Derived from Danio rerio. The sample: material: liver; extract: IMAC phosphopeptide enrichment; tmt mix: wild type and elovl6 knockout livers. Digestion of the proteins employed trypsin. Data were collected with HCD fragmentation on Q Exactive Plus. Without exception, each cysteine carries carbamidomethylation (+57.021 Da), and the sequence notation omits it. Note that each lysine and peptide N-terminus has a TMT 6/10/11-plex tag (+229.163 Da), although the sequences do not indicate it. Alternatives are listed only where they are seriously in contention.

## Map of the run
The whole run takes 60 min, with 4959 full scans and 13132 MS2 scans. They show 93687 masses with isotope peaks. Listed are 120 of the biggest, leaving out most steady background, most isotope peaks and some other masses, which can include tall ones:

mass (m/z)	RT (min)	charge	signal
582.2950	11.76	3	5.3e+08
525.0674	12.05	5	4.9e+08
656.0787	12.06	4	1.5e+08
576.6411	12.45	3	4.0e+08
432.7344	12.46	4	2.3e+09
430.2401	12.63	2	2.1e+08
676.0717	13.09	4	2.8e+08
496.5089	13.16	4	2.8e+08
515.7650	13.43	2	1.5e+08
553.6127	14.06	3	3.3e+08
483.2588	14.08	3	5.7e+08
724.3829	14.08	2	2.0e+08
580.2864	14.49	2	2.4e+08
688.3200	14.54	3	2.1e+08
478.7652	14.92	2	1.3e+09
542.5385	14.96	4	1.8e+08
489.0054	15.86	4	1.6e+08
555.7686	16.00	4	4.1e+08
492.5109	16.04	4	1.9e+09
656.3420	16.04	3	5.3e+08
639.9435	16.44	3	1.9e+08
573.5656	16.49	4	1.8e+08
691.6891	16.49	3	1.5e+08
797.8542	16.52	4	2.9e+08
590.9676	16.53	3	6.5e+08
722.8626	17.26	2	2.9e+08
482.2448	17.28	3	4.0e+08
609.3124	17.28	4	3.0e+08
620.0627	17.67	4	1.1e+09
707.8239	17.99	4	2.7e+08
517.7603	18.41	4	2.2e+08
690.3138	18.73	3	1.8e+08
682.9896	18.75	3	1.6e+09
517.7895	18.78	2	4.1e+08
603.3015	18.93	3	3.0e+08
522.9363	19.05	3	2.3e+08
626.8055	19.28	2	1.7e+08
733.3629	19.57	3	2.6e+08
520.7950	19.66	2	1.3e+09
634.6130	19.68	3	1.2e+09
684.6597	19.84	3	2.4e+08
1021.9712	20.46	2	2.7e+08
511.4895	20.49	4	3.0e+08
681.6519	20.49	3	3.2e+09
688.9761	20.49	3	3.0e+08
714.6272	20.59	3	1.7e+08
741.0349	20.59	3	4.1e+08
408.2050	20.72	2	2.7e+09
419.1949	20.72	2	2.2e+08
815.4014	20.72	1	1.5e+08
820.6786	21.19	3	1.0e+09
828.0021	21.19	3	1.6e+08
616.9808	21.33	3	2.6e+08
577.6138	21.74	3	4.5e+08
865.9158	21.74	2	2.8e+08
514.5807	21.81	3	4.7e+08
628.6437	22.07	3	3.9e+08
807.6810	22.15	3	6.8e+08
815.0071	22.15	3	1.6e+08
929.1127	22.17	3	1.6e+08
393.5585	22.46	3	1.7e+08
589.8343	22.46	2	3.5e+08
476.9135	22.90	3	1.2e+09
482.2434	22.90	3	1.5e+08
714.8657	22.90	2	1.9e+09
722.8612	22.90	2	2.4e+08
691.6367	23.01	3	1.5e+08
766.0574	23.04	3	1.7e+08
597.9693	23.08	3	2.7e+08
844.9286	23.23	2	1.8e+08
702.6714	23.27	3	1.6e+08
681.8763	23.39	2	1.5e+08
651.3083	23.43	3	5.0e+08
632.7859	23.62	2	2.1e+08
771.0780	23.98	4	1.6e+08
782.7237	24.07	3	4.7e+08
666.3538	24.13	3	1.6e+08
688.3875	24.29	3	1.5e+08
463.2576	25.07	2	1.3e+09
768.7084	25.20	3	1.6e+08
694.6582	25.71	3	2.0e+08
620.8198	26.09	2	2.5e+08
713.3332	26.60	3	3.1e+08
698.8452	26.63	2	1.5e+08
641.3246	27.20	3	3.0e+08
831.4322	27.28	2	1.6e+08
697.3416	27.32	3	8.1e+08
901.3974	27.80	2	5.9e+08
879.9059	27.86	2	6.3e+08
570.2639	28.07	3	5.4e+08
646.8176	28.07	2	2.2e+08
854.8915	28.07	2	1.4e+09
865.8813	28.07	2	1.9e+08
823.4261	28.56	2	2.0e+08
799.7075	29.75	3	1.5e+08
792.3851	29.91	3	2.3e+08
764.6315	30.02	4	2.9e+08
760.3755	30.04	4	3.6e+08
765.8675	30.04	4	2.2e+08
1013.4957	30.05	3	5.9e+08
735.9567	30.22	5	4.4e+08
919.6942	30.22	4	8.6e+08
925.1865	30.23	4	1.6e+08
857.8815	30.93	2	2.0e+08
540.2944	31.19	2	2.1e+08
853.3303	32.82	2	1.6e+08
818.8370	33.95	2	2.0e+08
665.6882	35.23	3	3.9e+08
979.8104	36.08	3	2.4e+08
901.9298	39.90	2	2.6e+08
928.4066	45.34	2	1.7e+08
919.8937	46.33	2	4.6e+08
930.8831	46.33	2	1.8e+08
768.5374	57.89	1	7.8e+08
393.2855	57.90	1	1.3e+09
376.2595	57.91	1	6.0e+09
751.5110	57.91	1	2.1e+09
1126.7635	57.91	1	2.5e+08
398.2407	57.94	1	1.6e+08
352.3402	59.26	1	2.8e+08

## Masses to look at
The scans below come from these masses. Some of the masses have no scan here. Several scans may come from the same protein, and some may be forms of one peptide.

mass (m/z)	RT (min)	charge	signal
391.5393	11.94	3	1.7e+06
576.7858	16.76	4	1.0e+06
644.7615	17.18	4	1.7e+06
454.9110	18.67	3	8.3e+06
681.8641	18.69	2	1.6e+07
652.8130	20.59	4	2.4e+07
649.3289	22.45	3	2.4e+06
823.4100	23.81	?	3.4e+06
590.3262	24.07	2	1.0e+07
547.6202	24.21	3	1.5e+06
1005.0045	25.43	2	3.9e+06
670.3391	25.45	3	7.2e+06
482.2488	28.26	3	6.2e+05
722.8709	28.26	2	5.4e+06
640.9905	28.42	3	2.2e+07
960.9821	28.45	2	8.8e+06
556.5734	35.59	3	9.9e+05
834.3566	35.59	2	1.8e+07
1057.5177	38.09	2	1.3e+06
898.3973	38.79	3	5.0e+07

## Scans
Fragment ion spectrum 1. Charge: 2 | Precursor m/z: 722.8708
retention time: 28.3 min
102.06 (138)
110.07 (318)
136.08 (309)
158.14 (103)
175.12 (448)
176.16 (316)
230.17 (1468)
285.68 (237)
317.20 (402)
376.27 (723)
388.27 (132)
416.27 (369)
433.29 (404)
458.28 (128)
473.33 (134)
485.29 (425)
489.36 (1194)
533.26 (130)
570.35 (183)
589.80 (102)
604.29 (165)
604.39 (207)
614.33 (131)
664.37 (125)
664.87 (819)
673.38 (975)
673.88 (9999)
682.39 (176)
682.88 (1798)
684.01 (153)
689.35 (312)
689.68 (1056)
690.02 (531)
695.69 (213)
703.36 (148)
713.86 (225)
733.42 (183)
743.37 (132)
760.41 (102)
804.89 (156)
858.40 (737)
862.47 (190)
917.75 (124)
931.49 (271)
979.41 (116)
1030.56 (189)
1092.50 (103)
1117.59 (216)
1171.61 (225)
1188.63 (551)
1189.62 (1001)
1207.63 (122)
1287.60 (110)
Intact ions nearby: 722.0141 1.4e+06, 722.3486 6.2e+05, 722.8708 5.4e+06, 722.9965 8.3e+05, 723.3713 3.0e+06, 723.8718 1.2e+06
Top hit: SVS[Phospho]EEDLK (0.99)
Source protein: Myosin light chain kinase, smooth muscle (mylka, A0A8M3BC88)
Assignments:
102.06: imm(E)
230.17: cleaved tag
317.20: b1
376.27: y1
388.27: a2
416.27: b2
485.29: b3-H3PO4
489.36: y2
604.39: y3
614.33: b4-H3PO4
673.88: precursor-H3PO4++
713.86: precursor-H2O++
733.42: y4
743.37: b5-H3PO4
858.40: b6-H3PO4
862.47: y5
931.49: y6-H3PO4
1030.56: y7-H3PO4

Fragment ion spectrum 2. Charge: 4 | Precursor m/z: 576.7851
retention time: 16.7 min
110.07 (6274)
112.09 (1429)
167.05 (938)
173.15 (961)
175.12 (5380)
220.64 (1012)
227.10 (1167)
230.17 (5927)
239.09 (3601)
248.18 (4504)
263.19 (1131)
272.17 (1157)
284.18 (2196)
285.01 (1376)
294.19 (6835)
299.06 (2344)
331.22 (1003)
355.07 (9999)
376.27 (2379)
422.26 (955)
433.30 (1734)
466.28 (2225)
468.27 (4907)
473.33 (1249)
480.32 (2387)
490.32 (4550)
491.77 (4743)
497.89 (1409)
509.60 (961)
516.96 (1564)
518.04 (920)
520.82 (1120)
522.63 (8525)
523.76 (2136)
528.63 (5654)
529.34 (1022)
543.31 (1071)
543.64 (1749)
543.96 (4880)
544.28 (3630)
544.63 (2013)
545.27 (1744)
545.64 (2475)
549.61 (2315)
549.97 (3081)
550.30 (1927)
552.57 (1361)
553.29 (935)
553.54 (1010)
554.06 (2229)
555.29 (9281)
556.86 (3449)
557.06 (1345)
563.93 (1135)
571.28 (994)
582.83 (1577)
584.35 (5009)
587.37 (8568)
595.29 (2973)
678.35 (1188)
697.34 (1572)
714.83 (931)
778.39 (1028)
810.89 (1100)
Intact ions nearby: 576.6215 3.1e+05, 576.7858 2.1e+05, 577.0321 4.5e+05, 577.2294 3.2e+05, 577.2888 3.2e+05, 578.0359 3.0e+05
Top hit: THVM[Oxidation]QDGRS[Phospho]PGPQPGGK as its M+1 isotope (0.55); alternatively THVM[Oxidation]QDGRS[Phospho]PGPQ[Deamidated]PGGK (0.35)
A deamidated peptide is hard to tell from a heavier isotope of the unmodified one.
Source protein: Interferon regulatory factor 2-binding protein 1 (irf2bp1, Q1LV17)
Assignments (first sequence):
110.07: imm(H)
112.09: imm(R-NH3)
230.17: cleaved tag
284.18: b3++
294.19: y4++
331.22: b1
376.27: y1
433.30: y2
468.27: b2
490.32: y3
497.89: b11+++
587.37: y4
697.34: b11-H3PO4++

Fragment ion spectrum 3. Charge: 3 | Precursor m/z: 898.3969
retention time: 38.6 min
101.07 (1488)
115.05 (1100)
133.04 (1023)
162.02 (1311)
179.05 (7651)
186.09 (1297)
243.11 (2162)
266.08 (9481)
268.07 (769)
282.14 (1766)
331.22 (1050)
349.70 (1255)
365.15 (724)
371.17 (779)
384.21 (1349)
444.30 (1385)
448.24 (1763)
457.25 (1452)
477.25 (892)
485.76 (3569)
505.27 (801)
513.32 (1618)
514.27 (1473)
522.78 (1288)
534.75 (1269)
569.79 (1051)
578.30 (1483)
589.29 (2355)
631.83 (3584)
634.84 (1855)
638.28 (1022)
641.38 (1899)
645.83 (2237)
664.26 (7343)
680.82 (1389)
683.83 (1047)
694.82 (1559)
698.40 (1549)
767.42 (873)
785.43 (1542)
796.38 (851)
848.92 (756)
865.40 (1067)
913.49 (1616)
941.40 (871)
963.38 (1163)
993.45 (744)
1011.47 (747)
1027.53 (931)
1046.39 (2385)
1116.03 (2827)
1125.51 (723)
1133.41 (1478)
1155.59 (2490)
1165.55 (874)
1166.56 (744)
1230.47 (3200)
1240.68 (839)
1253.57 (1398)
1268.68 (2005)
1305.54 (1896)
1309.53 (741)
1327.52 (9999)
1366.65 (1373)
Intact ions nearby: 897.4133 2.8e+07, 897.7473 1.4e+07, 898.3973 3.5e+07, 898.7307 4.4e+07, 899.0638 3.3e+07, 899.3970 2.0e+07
Top hit: M[Oxidation]YEGQRDQLMQQSFNMEQAN (0.30)
Source protein: Charged multivesicular body protein 5 (chmp5, Q7T339), if the peptide is right
Assignments:
101.07: imm(Q)
115.05: y1-H2O
186.09: y2-H2O
683.83: b9++
993.45: b6-NH3
1125.51: b7
1253.57: b8
1309.53: y11-H2O
1327.52: y11
1366.65: b9

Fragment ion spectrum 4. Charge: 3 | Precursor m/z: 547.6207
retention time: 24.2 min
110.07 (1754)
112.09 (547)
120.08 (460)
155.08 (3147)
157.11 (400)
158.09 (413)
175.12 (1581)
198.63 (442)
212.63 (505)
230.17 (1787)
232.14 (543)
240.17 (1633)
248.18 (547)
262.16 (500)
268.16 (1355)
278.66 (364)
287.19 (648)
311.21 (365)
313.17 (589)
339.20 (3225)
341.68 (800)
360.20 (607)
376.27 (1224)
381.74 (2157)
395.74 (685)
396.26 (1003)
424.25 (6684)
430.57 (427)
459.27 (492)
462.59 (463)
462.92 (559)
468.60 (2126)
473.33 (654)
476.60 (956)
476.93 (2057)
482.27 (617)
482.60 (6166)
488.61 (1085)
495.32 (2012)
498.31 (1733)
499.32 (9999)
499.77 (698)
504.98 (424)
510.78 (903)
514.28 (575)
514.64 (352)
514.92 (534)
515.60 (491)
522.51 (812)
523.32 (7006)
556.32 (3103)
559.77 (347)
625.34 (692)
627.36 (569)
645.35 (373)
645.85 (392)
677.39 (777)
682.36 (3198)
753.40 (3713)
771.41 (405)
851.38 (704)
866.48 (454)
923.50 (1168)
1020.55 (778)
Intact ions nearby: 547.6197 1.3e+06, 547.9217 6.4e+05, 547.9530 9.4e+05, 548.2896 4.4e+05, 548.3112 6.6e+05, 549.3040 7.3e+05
Top hit: GHVPGIAGS[Phospho]PVQGR (0.99)
Source protein: Tensin-1 isoform X1 (tns1b, A0A8M9PT37)
Assignments:
110.07: imm(H)
112.09: imm(R-NH3)
155.08: int PG
157.11: y1-H2O
158.09: y1-NH3
175.12: y1
212.63: b2++
230.17: cleaved tag
232.14: y2
262.16: b3++
268.16: int PGI
278.66: y5++
287.19: b1
313.17: y6-H3PO4++
339.20: b5++
341.68: y7-H3PO4++
360.20: y3
395.74: b6++
396.26: a2
424.25: b2
459.27: y4
495.32: a3
510.78: y11-H3PO4++
523.32: b3
556.32: y5
559.77: y11++
625.34: y6-H3PO4
677.39: b5
682.36: y7-H3PO4
753.40: y8-H3PO4
851.38: y8
866.48: y9-H3PO4
923.50: y10-H3PO4
1020.55: y11-H3PO4

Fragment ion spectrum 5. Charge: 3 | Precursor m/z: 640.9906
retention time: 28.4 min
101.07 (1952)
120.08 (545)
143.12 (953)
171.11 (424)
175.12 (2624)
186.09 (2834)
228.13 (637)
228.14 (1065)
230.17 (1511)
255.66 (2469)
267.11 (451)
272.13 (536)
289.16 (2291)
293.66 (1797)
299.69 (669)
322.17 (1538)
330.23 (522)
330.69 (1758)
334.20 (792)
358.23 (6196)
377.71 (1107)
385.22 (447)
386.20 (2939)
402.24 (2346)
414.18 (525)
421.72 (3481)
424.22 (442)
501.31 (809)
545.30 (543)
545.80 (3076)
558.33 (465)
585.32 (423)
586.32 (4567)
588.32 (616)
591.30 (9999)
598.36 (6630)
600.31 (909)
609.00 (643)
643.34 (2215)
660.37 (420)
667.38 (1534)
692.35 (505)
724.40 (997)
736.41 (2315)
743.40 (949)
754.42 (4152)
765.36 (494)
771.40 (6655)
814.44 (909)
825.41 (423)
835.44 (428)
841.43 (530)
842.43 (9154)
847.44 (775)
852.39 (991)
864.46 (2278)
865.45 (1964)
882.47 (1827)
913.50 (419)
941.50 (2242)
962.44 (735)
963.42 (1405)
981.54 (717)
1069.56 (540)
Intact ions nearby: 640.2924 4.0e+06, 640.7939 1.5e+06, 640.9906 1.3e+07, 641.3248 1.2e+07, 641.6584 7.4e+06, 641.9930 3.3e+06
Top hit: QPMGQAVQSS[Phospho]PVLNR (0.99)
Source protein: Tensin-1 isoform X1 (tns1b, A0A8M9PT37)
Assignments:
101.07: imm(Q)
143.12: int AV-CO
171.11: int AV
175.12: y1
186.09: int GQ
228.13: int VQ
230.17: cleaved tag
272.13: y2-NH3
289.16: y2
299.69: y5++
330.23: a1
334.20: y6-H3PO4++
358.23: b1
377.71: y7-H3PO4++
385.22: y3-NH3
386.20: int AVQS
402.24: y3
414.18: int PMGQ
501.31: y4
558.33: a3
586.32: b3
598.36: y5
643.34: b4
667.38: y6-H3PO4
743.40: a5
754.42: y7-H3PO4
765.36: y6
771.40: b5
814.44: a6
825.41: b6-NH3
842.43: b6
852.39: y7
882.47: y8-H3PO4
913.50: a7
941.50: b7
962.44: y8-H2O
963.42: y8-NH3
981.54: y9-H3PO4
1069.56: b8

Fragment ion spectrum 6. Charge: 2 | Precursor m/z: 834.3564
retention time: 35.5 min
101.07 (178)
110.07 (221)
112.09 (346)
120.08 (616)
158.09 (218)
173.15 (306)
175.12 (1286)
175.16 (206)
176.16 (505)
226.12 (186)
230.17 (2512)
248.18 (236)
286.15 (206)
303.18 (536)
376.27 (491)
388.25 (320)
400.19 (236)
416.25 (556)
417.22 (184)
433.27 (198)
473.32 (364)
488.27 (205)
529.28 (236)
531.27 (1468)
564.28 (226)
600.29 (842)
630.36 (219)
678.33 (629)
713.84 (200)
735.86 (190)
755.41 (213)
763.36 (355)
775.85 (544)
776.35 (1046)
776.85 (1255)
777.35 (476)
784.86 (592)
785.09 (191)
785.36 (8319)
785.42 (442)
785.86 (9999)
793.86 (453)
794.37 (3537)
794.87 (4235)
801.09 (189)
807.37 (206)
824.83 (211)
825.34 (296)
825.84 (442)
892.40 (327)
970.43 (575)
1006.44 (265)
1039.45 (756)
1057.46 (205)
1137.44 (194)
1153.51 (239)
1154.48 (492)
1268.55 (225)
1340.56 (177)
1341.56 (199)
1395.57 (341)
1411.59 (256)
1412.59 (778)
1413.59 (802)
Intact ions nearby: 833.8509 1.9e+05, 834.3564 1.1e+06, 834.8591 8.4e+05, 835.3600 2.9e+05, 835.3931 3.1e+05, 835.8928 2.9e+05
Top hit: WDS[Phospho]YENFNQR (0.99)
Source protein: Tensin-1 isoform X1 (tns1b, A0A8M9PT37)
Assignments:
101.07: imm(Q)
112.09: imm(R-NH3)
120.08: imm(F)
158.09: y1-NH3
175.12: y1
230.17: cleaved tag
286.15: y2-NH3
303.18: y2
388.25: a1
400.19: y3-NH3
416.25: b1
417.22: y3
531.27: b2
564.28: y4
600.29: b3-H3PO4
678.33: y5
763.36: b4-H3PO4
785.36: precursor-H3PO4++
785.86: precursor-H3PO4++ M+1
807.37: y6
825.34: precursor-H2O++
825.84: precursor-NH3++
892.40: b5-H3PO4
970.43: y7
1006.44: b6-H3PO4
1039.45: y8-H3PO4
1153.51: b7-H3PO4
1154.48: y9-H3PO4

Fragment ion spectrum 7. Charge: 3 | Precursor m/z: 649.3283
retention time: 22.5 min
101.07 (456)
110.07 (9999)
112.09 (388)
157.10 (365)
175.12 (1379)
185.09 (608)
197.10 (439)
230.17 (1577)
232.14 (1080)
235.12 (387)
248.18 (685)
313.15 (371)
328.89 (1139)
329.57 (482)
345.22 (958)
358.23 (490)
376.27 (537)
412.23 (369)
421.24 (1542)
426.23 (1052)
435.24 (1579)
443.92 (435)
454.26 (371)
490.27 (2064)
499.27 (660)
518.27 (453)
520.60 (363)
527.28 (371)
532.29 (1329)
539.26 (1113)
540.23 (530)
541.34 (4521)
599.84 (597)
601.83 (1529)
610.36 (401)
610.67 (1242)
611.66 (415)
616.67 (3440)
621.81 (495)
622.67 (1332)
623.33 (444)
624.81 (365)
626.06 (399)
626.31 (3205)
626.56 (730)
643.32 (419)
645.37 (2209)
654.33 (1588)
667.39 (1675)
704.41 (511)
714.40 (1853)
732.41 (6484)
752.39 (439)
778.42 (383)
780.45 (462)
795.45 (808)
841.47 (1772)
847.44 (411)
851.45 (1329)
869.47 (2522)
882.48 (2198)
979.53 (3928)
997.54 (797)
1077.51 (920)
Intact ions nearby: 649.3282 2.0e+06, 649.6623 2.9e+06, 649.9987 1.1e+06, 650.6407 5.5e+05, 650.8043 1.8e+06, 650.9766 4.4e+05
Top hit: QSSLSHPSQGS[Phospho]PVLGR (0.99)
Source protein: Tensin-1 isoform X1 (tns1b, A0A8M9PT37)
Assignments:
101.07: imm(Q)
110.07: imm(H)
112.09: imm(R-NH3)
157.10: int PS-CO
175.12: y1
185.09: int PS
230.17: cleaved tag
232.14: y2
235.12: int HP
313.15: int PSQ
345.22: y3
358.23: b1
426.23: b6-H2O++
435.24: b6++
490.27: y10-H3PO4++
518.27: b8-H2O++
527.28: b8++
532.29: b3
539.26: y10++
541.34: y5
610.36: y6-H3PO4
616.67: precursor-H3PO4+++
643.32: precursor-H2O+++
645.37: b4
654.33: b11-H3PO4++
667.39: y7-H3PO4
704.41: a5
714.40: b5-H2O
732.41: b5
752.39: b13-H3PO4++
795.45: y8-H3PO4
841.47: a6
851.45: b6-H2O
869.47: b6
882.48: y9-H3PO4
979.53: y10-H3PO4
1077.51: y10

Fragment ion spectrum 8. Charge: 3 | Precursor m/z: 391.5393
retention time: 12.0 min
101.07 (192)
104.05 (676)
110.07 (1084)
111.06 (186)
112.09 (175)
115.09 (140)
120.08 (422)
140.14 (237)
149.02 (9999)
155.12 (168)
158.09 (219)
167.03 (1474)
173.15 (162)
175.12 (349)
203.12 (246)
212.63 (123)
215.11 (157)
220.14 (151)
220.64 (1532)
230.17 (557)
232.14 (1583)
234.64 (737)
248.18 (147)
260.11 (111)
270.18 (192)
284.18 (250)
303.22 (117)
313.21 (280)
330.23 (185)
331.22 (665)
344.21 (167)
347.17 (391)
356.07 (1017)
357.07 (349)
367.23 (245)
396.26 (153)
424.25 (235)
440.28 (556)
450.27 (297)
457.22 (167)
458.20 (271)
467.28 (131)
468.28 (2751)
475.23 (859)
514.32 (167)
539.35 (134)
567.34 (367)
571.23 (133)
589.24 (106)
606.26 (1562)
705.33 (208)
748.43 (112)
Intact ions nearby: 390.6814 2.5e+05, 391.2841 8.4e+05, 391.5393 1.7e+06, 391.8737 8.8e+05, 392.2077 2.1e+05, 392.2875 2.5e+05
Top hit: THVMQDGR (0.99)
Source protein: Interferon regulatory factor 2-binding protein 1 (irf2bp1, Q1LV17)
Assignments:
101.07: imm(Q)
104.05: imm(M)
110.07: imm(H)
112.09: imm(R-NH3)
158.09: y1-NH3
175.12: y1
215.11: y2-NH3
230.17: cleaved tag
232.14: y2
234.64: b2++
260.11: int MQ
284.18: b3++
303.22: a1
331.22: b1
347.17: y3
440.28: a2
450.27: b2-H2O
457.22: y4-H2O
458.20: y4-NH3
468.28: b2
475.23: y4
539.35: a3
567.34: b3
589.24: y5-NH3
606.26: y5
705.33: y6

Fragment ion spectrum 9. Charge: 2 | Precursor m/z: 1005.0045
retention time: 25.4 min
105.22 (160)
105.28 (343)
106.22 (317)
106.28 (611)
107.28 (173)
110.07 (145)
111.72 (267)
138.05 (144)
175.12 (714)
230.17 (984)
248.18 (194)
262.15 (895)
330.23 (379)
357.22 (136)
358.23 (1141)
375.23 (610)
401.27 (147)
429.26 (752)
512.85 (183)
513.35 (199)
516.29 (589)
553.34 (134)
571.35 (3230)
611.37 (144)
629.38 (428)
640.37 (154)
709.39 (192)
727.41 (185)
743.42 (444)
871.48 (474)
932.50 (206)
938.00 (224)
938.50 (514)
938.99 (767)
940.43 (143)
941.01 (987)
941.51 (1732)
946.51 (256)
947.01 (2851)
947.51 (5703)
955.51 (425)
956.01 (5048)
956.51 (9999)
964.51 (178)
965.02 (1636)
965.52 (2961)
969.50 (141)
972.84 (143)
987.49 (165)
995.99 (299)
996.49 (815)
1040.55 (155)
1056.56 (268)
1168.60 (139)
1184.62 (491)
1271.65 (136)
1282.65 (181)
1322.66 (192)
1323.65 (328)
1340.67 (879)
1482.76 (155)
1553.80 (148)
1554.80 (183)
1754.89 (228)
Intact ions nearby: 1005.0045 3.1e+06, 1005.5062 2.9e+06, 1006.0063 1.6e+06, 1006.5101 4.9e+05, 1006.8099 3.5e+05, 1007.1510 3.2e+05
Top hit: QASLNQANQSS[Phospho]PVLSR (0.99)
Source protein: Tensin-1 isoform X1 (tns1b, A0A8M9PT37)
Assignments:
175.12: y1
230.17: cleaved tag
262.15: y2
330.23: a1
357.22: y3-H2O
358.23: b1
375.23: y3
401.27: a2
429.26: b2
516.29: b3
553.34: y5-H2O
571.35: y5
611.37: b4-H2O
629.38: b4
640.37: y6-H3PO4
727.41: y7-H3PO4
743.42: b5
871.48: b6
956.01: precursor-H3PO4++
956.51: precursor-H3PO4++ M+1
969.50: y9-H3PO4
995.99: precursor-H2O++
996.49: precursor-NH3++
1040.55: y10-H3PO4
1056.56: b8
1168.60: y11-H3PO4
1184.62: b9
1271.65: b10
1282.65: y12-H3PO4
1340.67: b11-H3PO4
1482.76: y14-H3PO4
1553.80: y15-H3PO4
1554.80: y15-H3PO4 M+1

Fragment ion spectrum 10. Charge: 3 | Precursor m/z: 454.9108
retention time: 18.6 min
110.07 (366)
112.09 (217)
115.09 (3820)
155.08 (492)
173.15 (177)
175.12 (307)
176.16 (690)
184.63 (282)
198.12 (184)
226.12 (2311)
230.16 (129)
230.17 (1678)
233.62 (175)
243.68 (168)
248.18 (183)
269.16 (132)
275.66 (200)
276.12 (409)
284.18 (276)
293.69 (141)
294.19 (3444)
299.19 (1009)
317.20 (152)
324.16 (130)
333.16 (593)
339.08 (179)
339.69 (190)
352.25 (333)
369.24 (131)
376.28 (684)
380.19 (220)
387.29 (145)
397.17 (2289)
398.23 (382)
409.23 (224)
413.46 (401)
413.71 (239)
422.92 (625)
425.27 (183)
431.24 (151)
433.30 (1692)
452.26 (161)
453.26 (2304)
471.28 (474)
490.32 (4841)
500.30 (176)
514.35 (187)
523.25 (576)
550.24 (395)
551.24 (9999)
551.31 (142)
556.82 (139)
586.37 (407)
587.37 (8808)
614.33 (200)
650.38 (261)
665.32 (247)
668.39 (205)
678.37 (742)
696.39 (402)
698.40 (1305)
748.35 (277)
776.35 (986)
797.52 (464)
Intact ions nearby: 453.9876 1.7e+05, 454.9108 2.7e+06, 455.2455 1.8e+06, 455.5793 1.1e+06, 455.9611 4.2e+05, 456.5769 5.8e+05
Top hit: S[Phospho]PGPQPGGK (0.99)
Source protein: Interferon regulatory factor 2-binding protein 1 (irf2bp1, Q1LV17)
Assignments:
155.08: int PG
198.12: int PQ-CO
226.12: int PQ
230.17: cleaved tag
294.19: y4++
376.28: y1
380.19: int PGPQ
397.17: b1
398.23: y6-NH3++
433.30: y2
453.26: b3-H3PO4
490.32: y3
523.25: a3
551.24: b3
587.37: y4
678.37: b5-H3PO4
698.40: y5-NH3
748.35: a5
776.35: b5

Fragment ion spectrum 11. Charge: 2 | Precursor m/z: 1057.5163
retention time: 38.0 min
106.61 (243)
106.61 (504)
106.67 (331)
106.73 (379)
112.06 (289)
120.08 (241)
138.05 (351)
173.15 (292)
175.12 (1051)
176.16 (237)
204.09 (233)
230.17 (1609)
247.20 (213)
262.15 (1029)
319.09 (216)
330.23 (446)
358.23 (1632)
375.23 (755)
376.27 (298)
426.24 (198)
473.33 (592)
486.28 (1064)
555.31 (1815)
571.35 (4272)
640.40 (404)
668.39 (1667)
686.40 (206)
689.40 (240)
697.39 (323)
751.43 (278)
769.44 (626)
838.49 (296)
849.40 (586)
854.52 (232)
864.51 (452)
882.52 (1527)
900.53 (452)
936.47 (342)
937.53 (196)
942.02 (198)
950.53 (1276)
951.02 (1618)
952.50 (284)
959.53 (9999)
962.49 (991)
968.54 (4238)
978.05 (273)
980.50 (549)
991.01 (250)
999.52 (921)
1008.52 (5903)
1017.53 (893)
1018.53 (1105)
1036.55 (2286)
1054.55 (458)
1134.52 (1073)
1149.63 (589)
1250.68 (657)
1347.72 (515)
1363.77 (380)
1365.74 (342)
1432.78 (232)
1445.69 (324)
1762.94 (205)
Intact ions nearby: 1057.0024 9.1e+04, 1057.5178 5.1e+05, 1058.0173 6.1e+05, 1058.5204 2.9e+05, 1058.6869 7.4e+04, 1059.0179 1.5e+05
Top hit: QQS[Phospho]ITLPNQGS[Phospho]PVLSR (0.99)
Source protein: Tensin-1 isoform X1 (tns1b, A0A8M9PT37)
Assignments:
175.12: y1
230.17: cleaved tag
262.15: y2
330.23: a1
358.23: b1
375.23: y3
486.28: b2
555.31: b3-H3PO4
571.35: y5
668.39: b4-H3PO4
697.39: y7-H3PO4
769.44: b5-H3PO4
849.40: b5-H2O
882.52: b6-H3PO4
952.50: a6
962.49: b6-H2O
980.50: b6
1008.52: precursor-H3PO4++
1036.55: y10-H3PO4
1134.52: y10
1149.63: y11-H3PO4
1250.68: y12-H3PO4
1363.77: y13-H3PO4
1445.69: b11-H3PO4

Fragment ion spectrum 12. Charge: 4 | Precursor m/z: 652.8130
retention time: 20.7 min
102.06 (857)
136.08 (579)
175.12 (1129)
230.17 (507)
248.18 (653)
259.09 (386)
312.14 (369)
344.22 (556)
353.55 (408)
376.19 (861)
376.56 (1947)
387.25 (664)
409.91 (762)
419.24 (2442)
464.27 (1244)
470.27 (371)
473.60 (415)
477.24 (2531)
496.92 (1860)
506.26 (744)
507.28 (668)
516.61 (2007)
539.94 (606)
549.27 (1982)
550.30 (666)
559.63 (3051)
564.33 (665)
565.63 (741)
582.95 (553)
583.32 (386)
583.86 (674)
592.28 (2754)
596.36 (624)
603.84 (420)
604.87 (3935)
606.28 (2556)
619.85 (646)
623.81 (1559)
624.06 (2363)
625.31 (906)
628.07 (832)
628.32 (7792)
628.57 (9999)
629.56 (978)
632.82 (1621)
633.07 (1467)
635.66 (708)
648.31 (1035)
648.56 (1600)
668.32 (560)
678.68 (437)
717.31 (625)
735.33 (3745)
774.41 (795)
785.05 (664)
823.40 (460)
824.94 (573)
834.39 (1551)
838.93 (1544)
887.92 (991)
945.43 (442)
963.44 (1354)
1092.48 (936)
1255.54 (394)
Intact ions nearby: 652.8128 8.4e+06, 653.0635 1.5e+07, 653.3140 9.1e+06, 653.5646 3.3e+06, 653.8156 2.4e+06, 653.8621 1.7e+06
Top hit: KADRES[Phospho]QYEEVEETSNR (0.99)
Source protein: FACT complex subunit (supt16h, A5A4L9)
Assignments:
102.06: imm(E)
136.08: imm(Y)
175.12: y1
230.17: cleaved tag
259.09: int EE
353.55: b5+++
376.19: y3
387.25: b3++
477.24: y4
506.26: b8+++
549.27: b9+++
564.33: b6-H3PO4++
592.28: b10+++
606.28: y5
625.31: b11+++
628.32: precursor-H3PO4++++
628.57: precursor-H3PO4++++ M+1
648.31: precursor-H2O++++
648.56: precursor-NH3++++
668.32: b12+++
717.31: y6-H2O
735.33: y6
774.41: b9-H3PO4++
823.40: b9++
834.39: y7
838.93: b10-H3PO4++
887.92: b10++
945.43: y8-H2O
963.44: y8
1092.48: y9
1255.54: y10

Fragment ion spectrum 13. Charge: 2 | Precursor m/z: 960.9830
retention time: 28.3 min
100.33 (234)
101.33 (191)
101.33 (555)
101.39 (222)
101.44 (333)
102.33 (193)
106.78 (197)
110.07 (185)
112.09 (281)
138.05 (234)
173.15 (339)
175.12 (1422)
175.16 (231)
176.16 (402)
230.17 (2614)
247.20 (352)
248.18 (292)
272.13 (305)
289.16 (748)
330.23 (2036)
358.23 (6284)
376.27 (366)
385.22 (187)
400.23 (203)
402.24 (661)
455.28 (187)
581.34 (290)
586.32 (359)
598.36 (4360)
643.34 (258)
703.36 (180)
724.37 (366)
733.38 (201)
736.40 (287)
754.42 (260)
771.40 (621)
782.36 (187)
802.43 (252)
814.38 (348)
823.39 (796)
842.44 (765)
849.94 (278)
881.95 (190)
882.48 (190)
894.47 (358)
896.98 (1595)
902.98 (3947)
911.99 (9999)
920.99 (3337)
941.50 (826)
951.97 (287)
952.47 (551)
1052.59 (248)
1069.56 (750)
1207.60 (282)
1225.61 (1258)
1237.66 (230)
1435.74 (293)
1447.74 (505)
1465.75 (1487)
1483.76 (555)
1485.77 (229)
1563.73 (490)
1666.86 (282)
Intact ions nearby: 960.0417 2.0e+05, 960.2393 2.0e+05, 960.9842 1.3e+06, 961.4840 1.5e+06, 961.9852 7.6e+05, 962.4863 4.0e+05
The same neutral mass as scan 5, in a different charge state and at about the same time. Shared peaks include that scan's b5, b6, b7, b8, y1, y2, y3 and y5.
Top hit: QPMGQAVQSS[Phospho]PVLNR (0.95); alternatively QPMGQAVQS[Phospho]SPVLNR (0.05)
Localization is not certain.
Source protein: Tensin-1 isoform X1 (tns1b, A0A8M9PT37)
Assignments (first sequence):
112.09: imm(R-NH3)
175.12: y1
230.17: cleaved tag
272.13: y2-NH3
289.16: y2
330.23: a1
358.23: b1
385.22: y3-NH3
402.24: y3
455.28: b2
581.34: y5-NH3
586.32: b3
598.36: y5
643.34: b4
733.38: y14-H3PO4++
754.42: y7-H3PO4
771.40: b5
782.36: y14++
842.44: b6
882.48: y8-H3PO4
911.99: precursor-H3PO4++
941.50: b7
951.97: precursor-H2O++
952.47: precursor-NH3++
1052.59: y10-H3PO4
1069.56: b8
1225.61: b10-H3PO4
1237.66: y12-H3PO4
1465.75: y14-H3PO4
1563.73: y14

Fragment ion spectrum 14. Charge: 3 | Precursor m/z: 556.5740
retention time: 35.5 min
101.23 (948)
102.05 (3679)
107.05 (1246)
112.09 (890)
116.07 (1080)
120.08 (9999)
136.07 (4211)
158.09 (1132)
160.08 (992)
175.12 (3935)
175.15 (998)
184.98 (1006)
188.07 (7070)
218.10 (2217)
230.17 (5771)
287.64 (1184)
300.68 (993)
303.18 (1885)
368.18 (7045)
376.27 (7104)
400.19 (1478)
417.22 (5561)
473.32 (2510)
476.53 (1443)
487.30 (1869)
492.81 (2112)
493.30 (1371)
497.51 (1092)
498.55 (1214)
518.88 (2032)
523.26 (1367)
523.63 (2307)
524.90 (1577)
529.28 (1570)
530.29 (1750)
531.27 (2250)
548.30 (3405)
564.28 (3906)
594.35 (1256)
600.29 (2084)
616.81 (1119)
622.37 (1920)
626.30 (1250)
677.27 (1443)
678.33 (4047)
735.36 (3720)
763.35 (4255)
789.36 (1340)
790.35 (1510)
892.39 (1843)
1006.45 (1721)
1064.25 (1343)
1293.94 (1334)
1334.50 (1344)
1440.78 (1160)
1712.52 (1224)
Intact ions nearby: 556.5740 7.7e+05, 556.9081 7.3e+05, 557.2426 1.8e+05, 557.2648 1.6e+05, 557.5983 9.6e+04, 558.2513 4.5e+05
The same neutral mass as scan 6, in a different charge state and at about the same time. Shared peaks include scan 6's b2, y1, y2, y3, y4 and y5.
Top hit: WDS[Phospho]YENFNQR (0.99)
Source protein: Tensin-1 isoform X1 (tns1b, A0A8M9PT37)
Assignments:
102.05: imm(E)
112.09: imm(R-NH3)
120.08: imm(F)
136.07: imm(Y)
158.09: y1-NH3
175.12: y1
230.17: cleaved tag
303.18: y2
400.19: y3-NH3
417.22: y3
531.27: b2
564.28: y4
600.29: b3-H3PO4
678.33: y5
763.35: b4-H3PO4
789.36: y6-H2O
892.39: b5-H3PO4
1006.45: b6-H3PO4

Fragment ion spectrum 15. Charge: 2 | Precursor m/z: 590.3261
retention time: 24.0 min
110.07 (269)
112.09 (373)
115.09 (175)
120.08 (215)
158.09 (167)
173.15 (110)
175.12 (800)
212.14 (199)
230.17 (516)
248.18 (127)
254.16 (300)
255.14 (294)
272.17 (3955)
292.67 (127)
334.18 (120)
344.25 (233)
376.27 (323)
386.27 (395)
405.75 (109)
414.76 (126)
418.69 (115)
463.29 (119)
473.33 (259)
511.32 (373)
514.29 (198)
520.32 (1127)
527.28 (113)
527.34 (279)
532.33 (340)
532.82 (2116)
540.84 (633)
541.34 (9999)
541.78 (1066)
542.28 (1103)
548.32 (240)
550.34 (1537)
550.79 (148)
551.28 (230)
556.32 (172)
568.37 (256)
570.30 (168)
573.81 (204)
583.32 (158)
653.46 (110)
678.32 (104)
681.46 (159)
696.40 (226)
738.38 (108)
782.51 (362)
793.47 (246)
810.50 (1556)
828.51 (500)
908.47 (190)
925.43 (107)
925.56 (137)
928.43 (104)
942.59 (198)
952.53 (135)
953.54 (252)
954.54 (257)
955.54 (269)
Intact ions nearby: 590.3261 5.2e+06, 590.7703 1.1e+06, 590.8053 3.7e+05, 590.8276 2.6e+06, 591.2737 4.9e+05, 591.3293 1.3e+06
Top hit: not identified

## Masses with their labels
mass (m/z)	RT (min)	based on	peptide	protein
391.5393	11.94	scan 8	THVMQDGR	irf2bp1
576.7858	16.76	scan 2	THVM[Oxidation]QDGRS[Phospho]PGPQPGGK as its M+1 isotope (uncertain)	irf2bp1
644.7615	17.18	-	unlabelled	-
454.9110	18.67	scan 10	S[Phospho]PGPQPGGK	irf2bp1
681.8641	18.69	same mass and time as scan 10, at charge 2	S[Phospho]PGPQPGGK	irf2bp1
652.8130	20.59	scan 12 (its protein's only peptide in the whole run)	KADRES[Phospho]QYEEVEETSNR	supt16h (rests on one peptide)
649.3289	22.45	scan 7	QSSLSHPSQGS[Phospho]PVLGR	tns1b
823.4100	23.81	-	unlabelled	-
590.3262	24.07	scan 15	unlabelled	-
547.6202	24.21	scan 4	GHVPGIAGS[Phospho]PVQGR	tns1b
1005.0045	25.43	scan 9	QASLNQANQSS[Phospho]PVLSR	tns1b
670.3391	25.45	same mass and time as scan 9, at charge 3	QASLNQANQSS[Phospho]PVLSR	tns1b
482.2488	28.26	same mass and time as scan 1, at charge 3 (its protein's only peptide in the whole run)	SVS[Phospho]EEDLK	mylka (rests on one peptide)
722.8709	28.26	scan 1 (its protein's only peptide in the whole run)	SVS[Phospho]EEDLK	mylka (rests on one peptide)
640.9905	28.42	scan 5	QPMGQAVQSS[Phospho]PVLNR	tns1b
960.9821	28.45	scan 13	QPMGQAVQSS[Phospho]PVLNR (site uncertain)	tns1b
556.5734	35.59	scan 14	WDS[Phospho]YENFNQR	tns1b
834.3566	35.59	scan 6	WDS[Phospho]YENFNQR	tns1b
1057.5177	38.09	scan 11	QQS[Phospho]ITLPNQGS[Phospho]PVLSR	tns1b
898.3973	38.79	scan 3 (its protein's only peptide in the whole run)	M[Oxidation]YEGQRDQLMQQSFNMEQAN (only a guess)	chmp5, if the peptide is right (rests on one peptide)

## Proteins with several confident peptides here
- Scans 2, 8 and 10: 3 peptides of Interferon regulatory factor 2-binding protein 1 (irf2bp1, Q1LV17). These scans cover residues 60-76 of its 605 residues.
- Scans 4, 5, 6, 7, 9, 11, 13 and 14: 6 peptides of Tensin-1 isoform X1 (tns1b, A0A8M9PT37). These scans cover residues 467-476, 1299-1312 and 1345-1407 of its 1830 residues.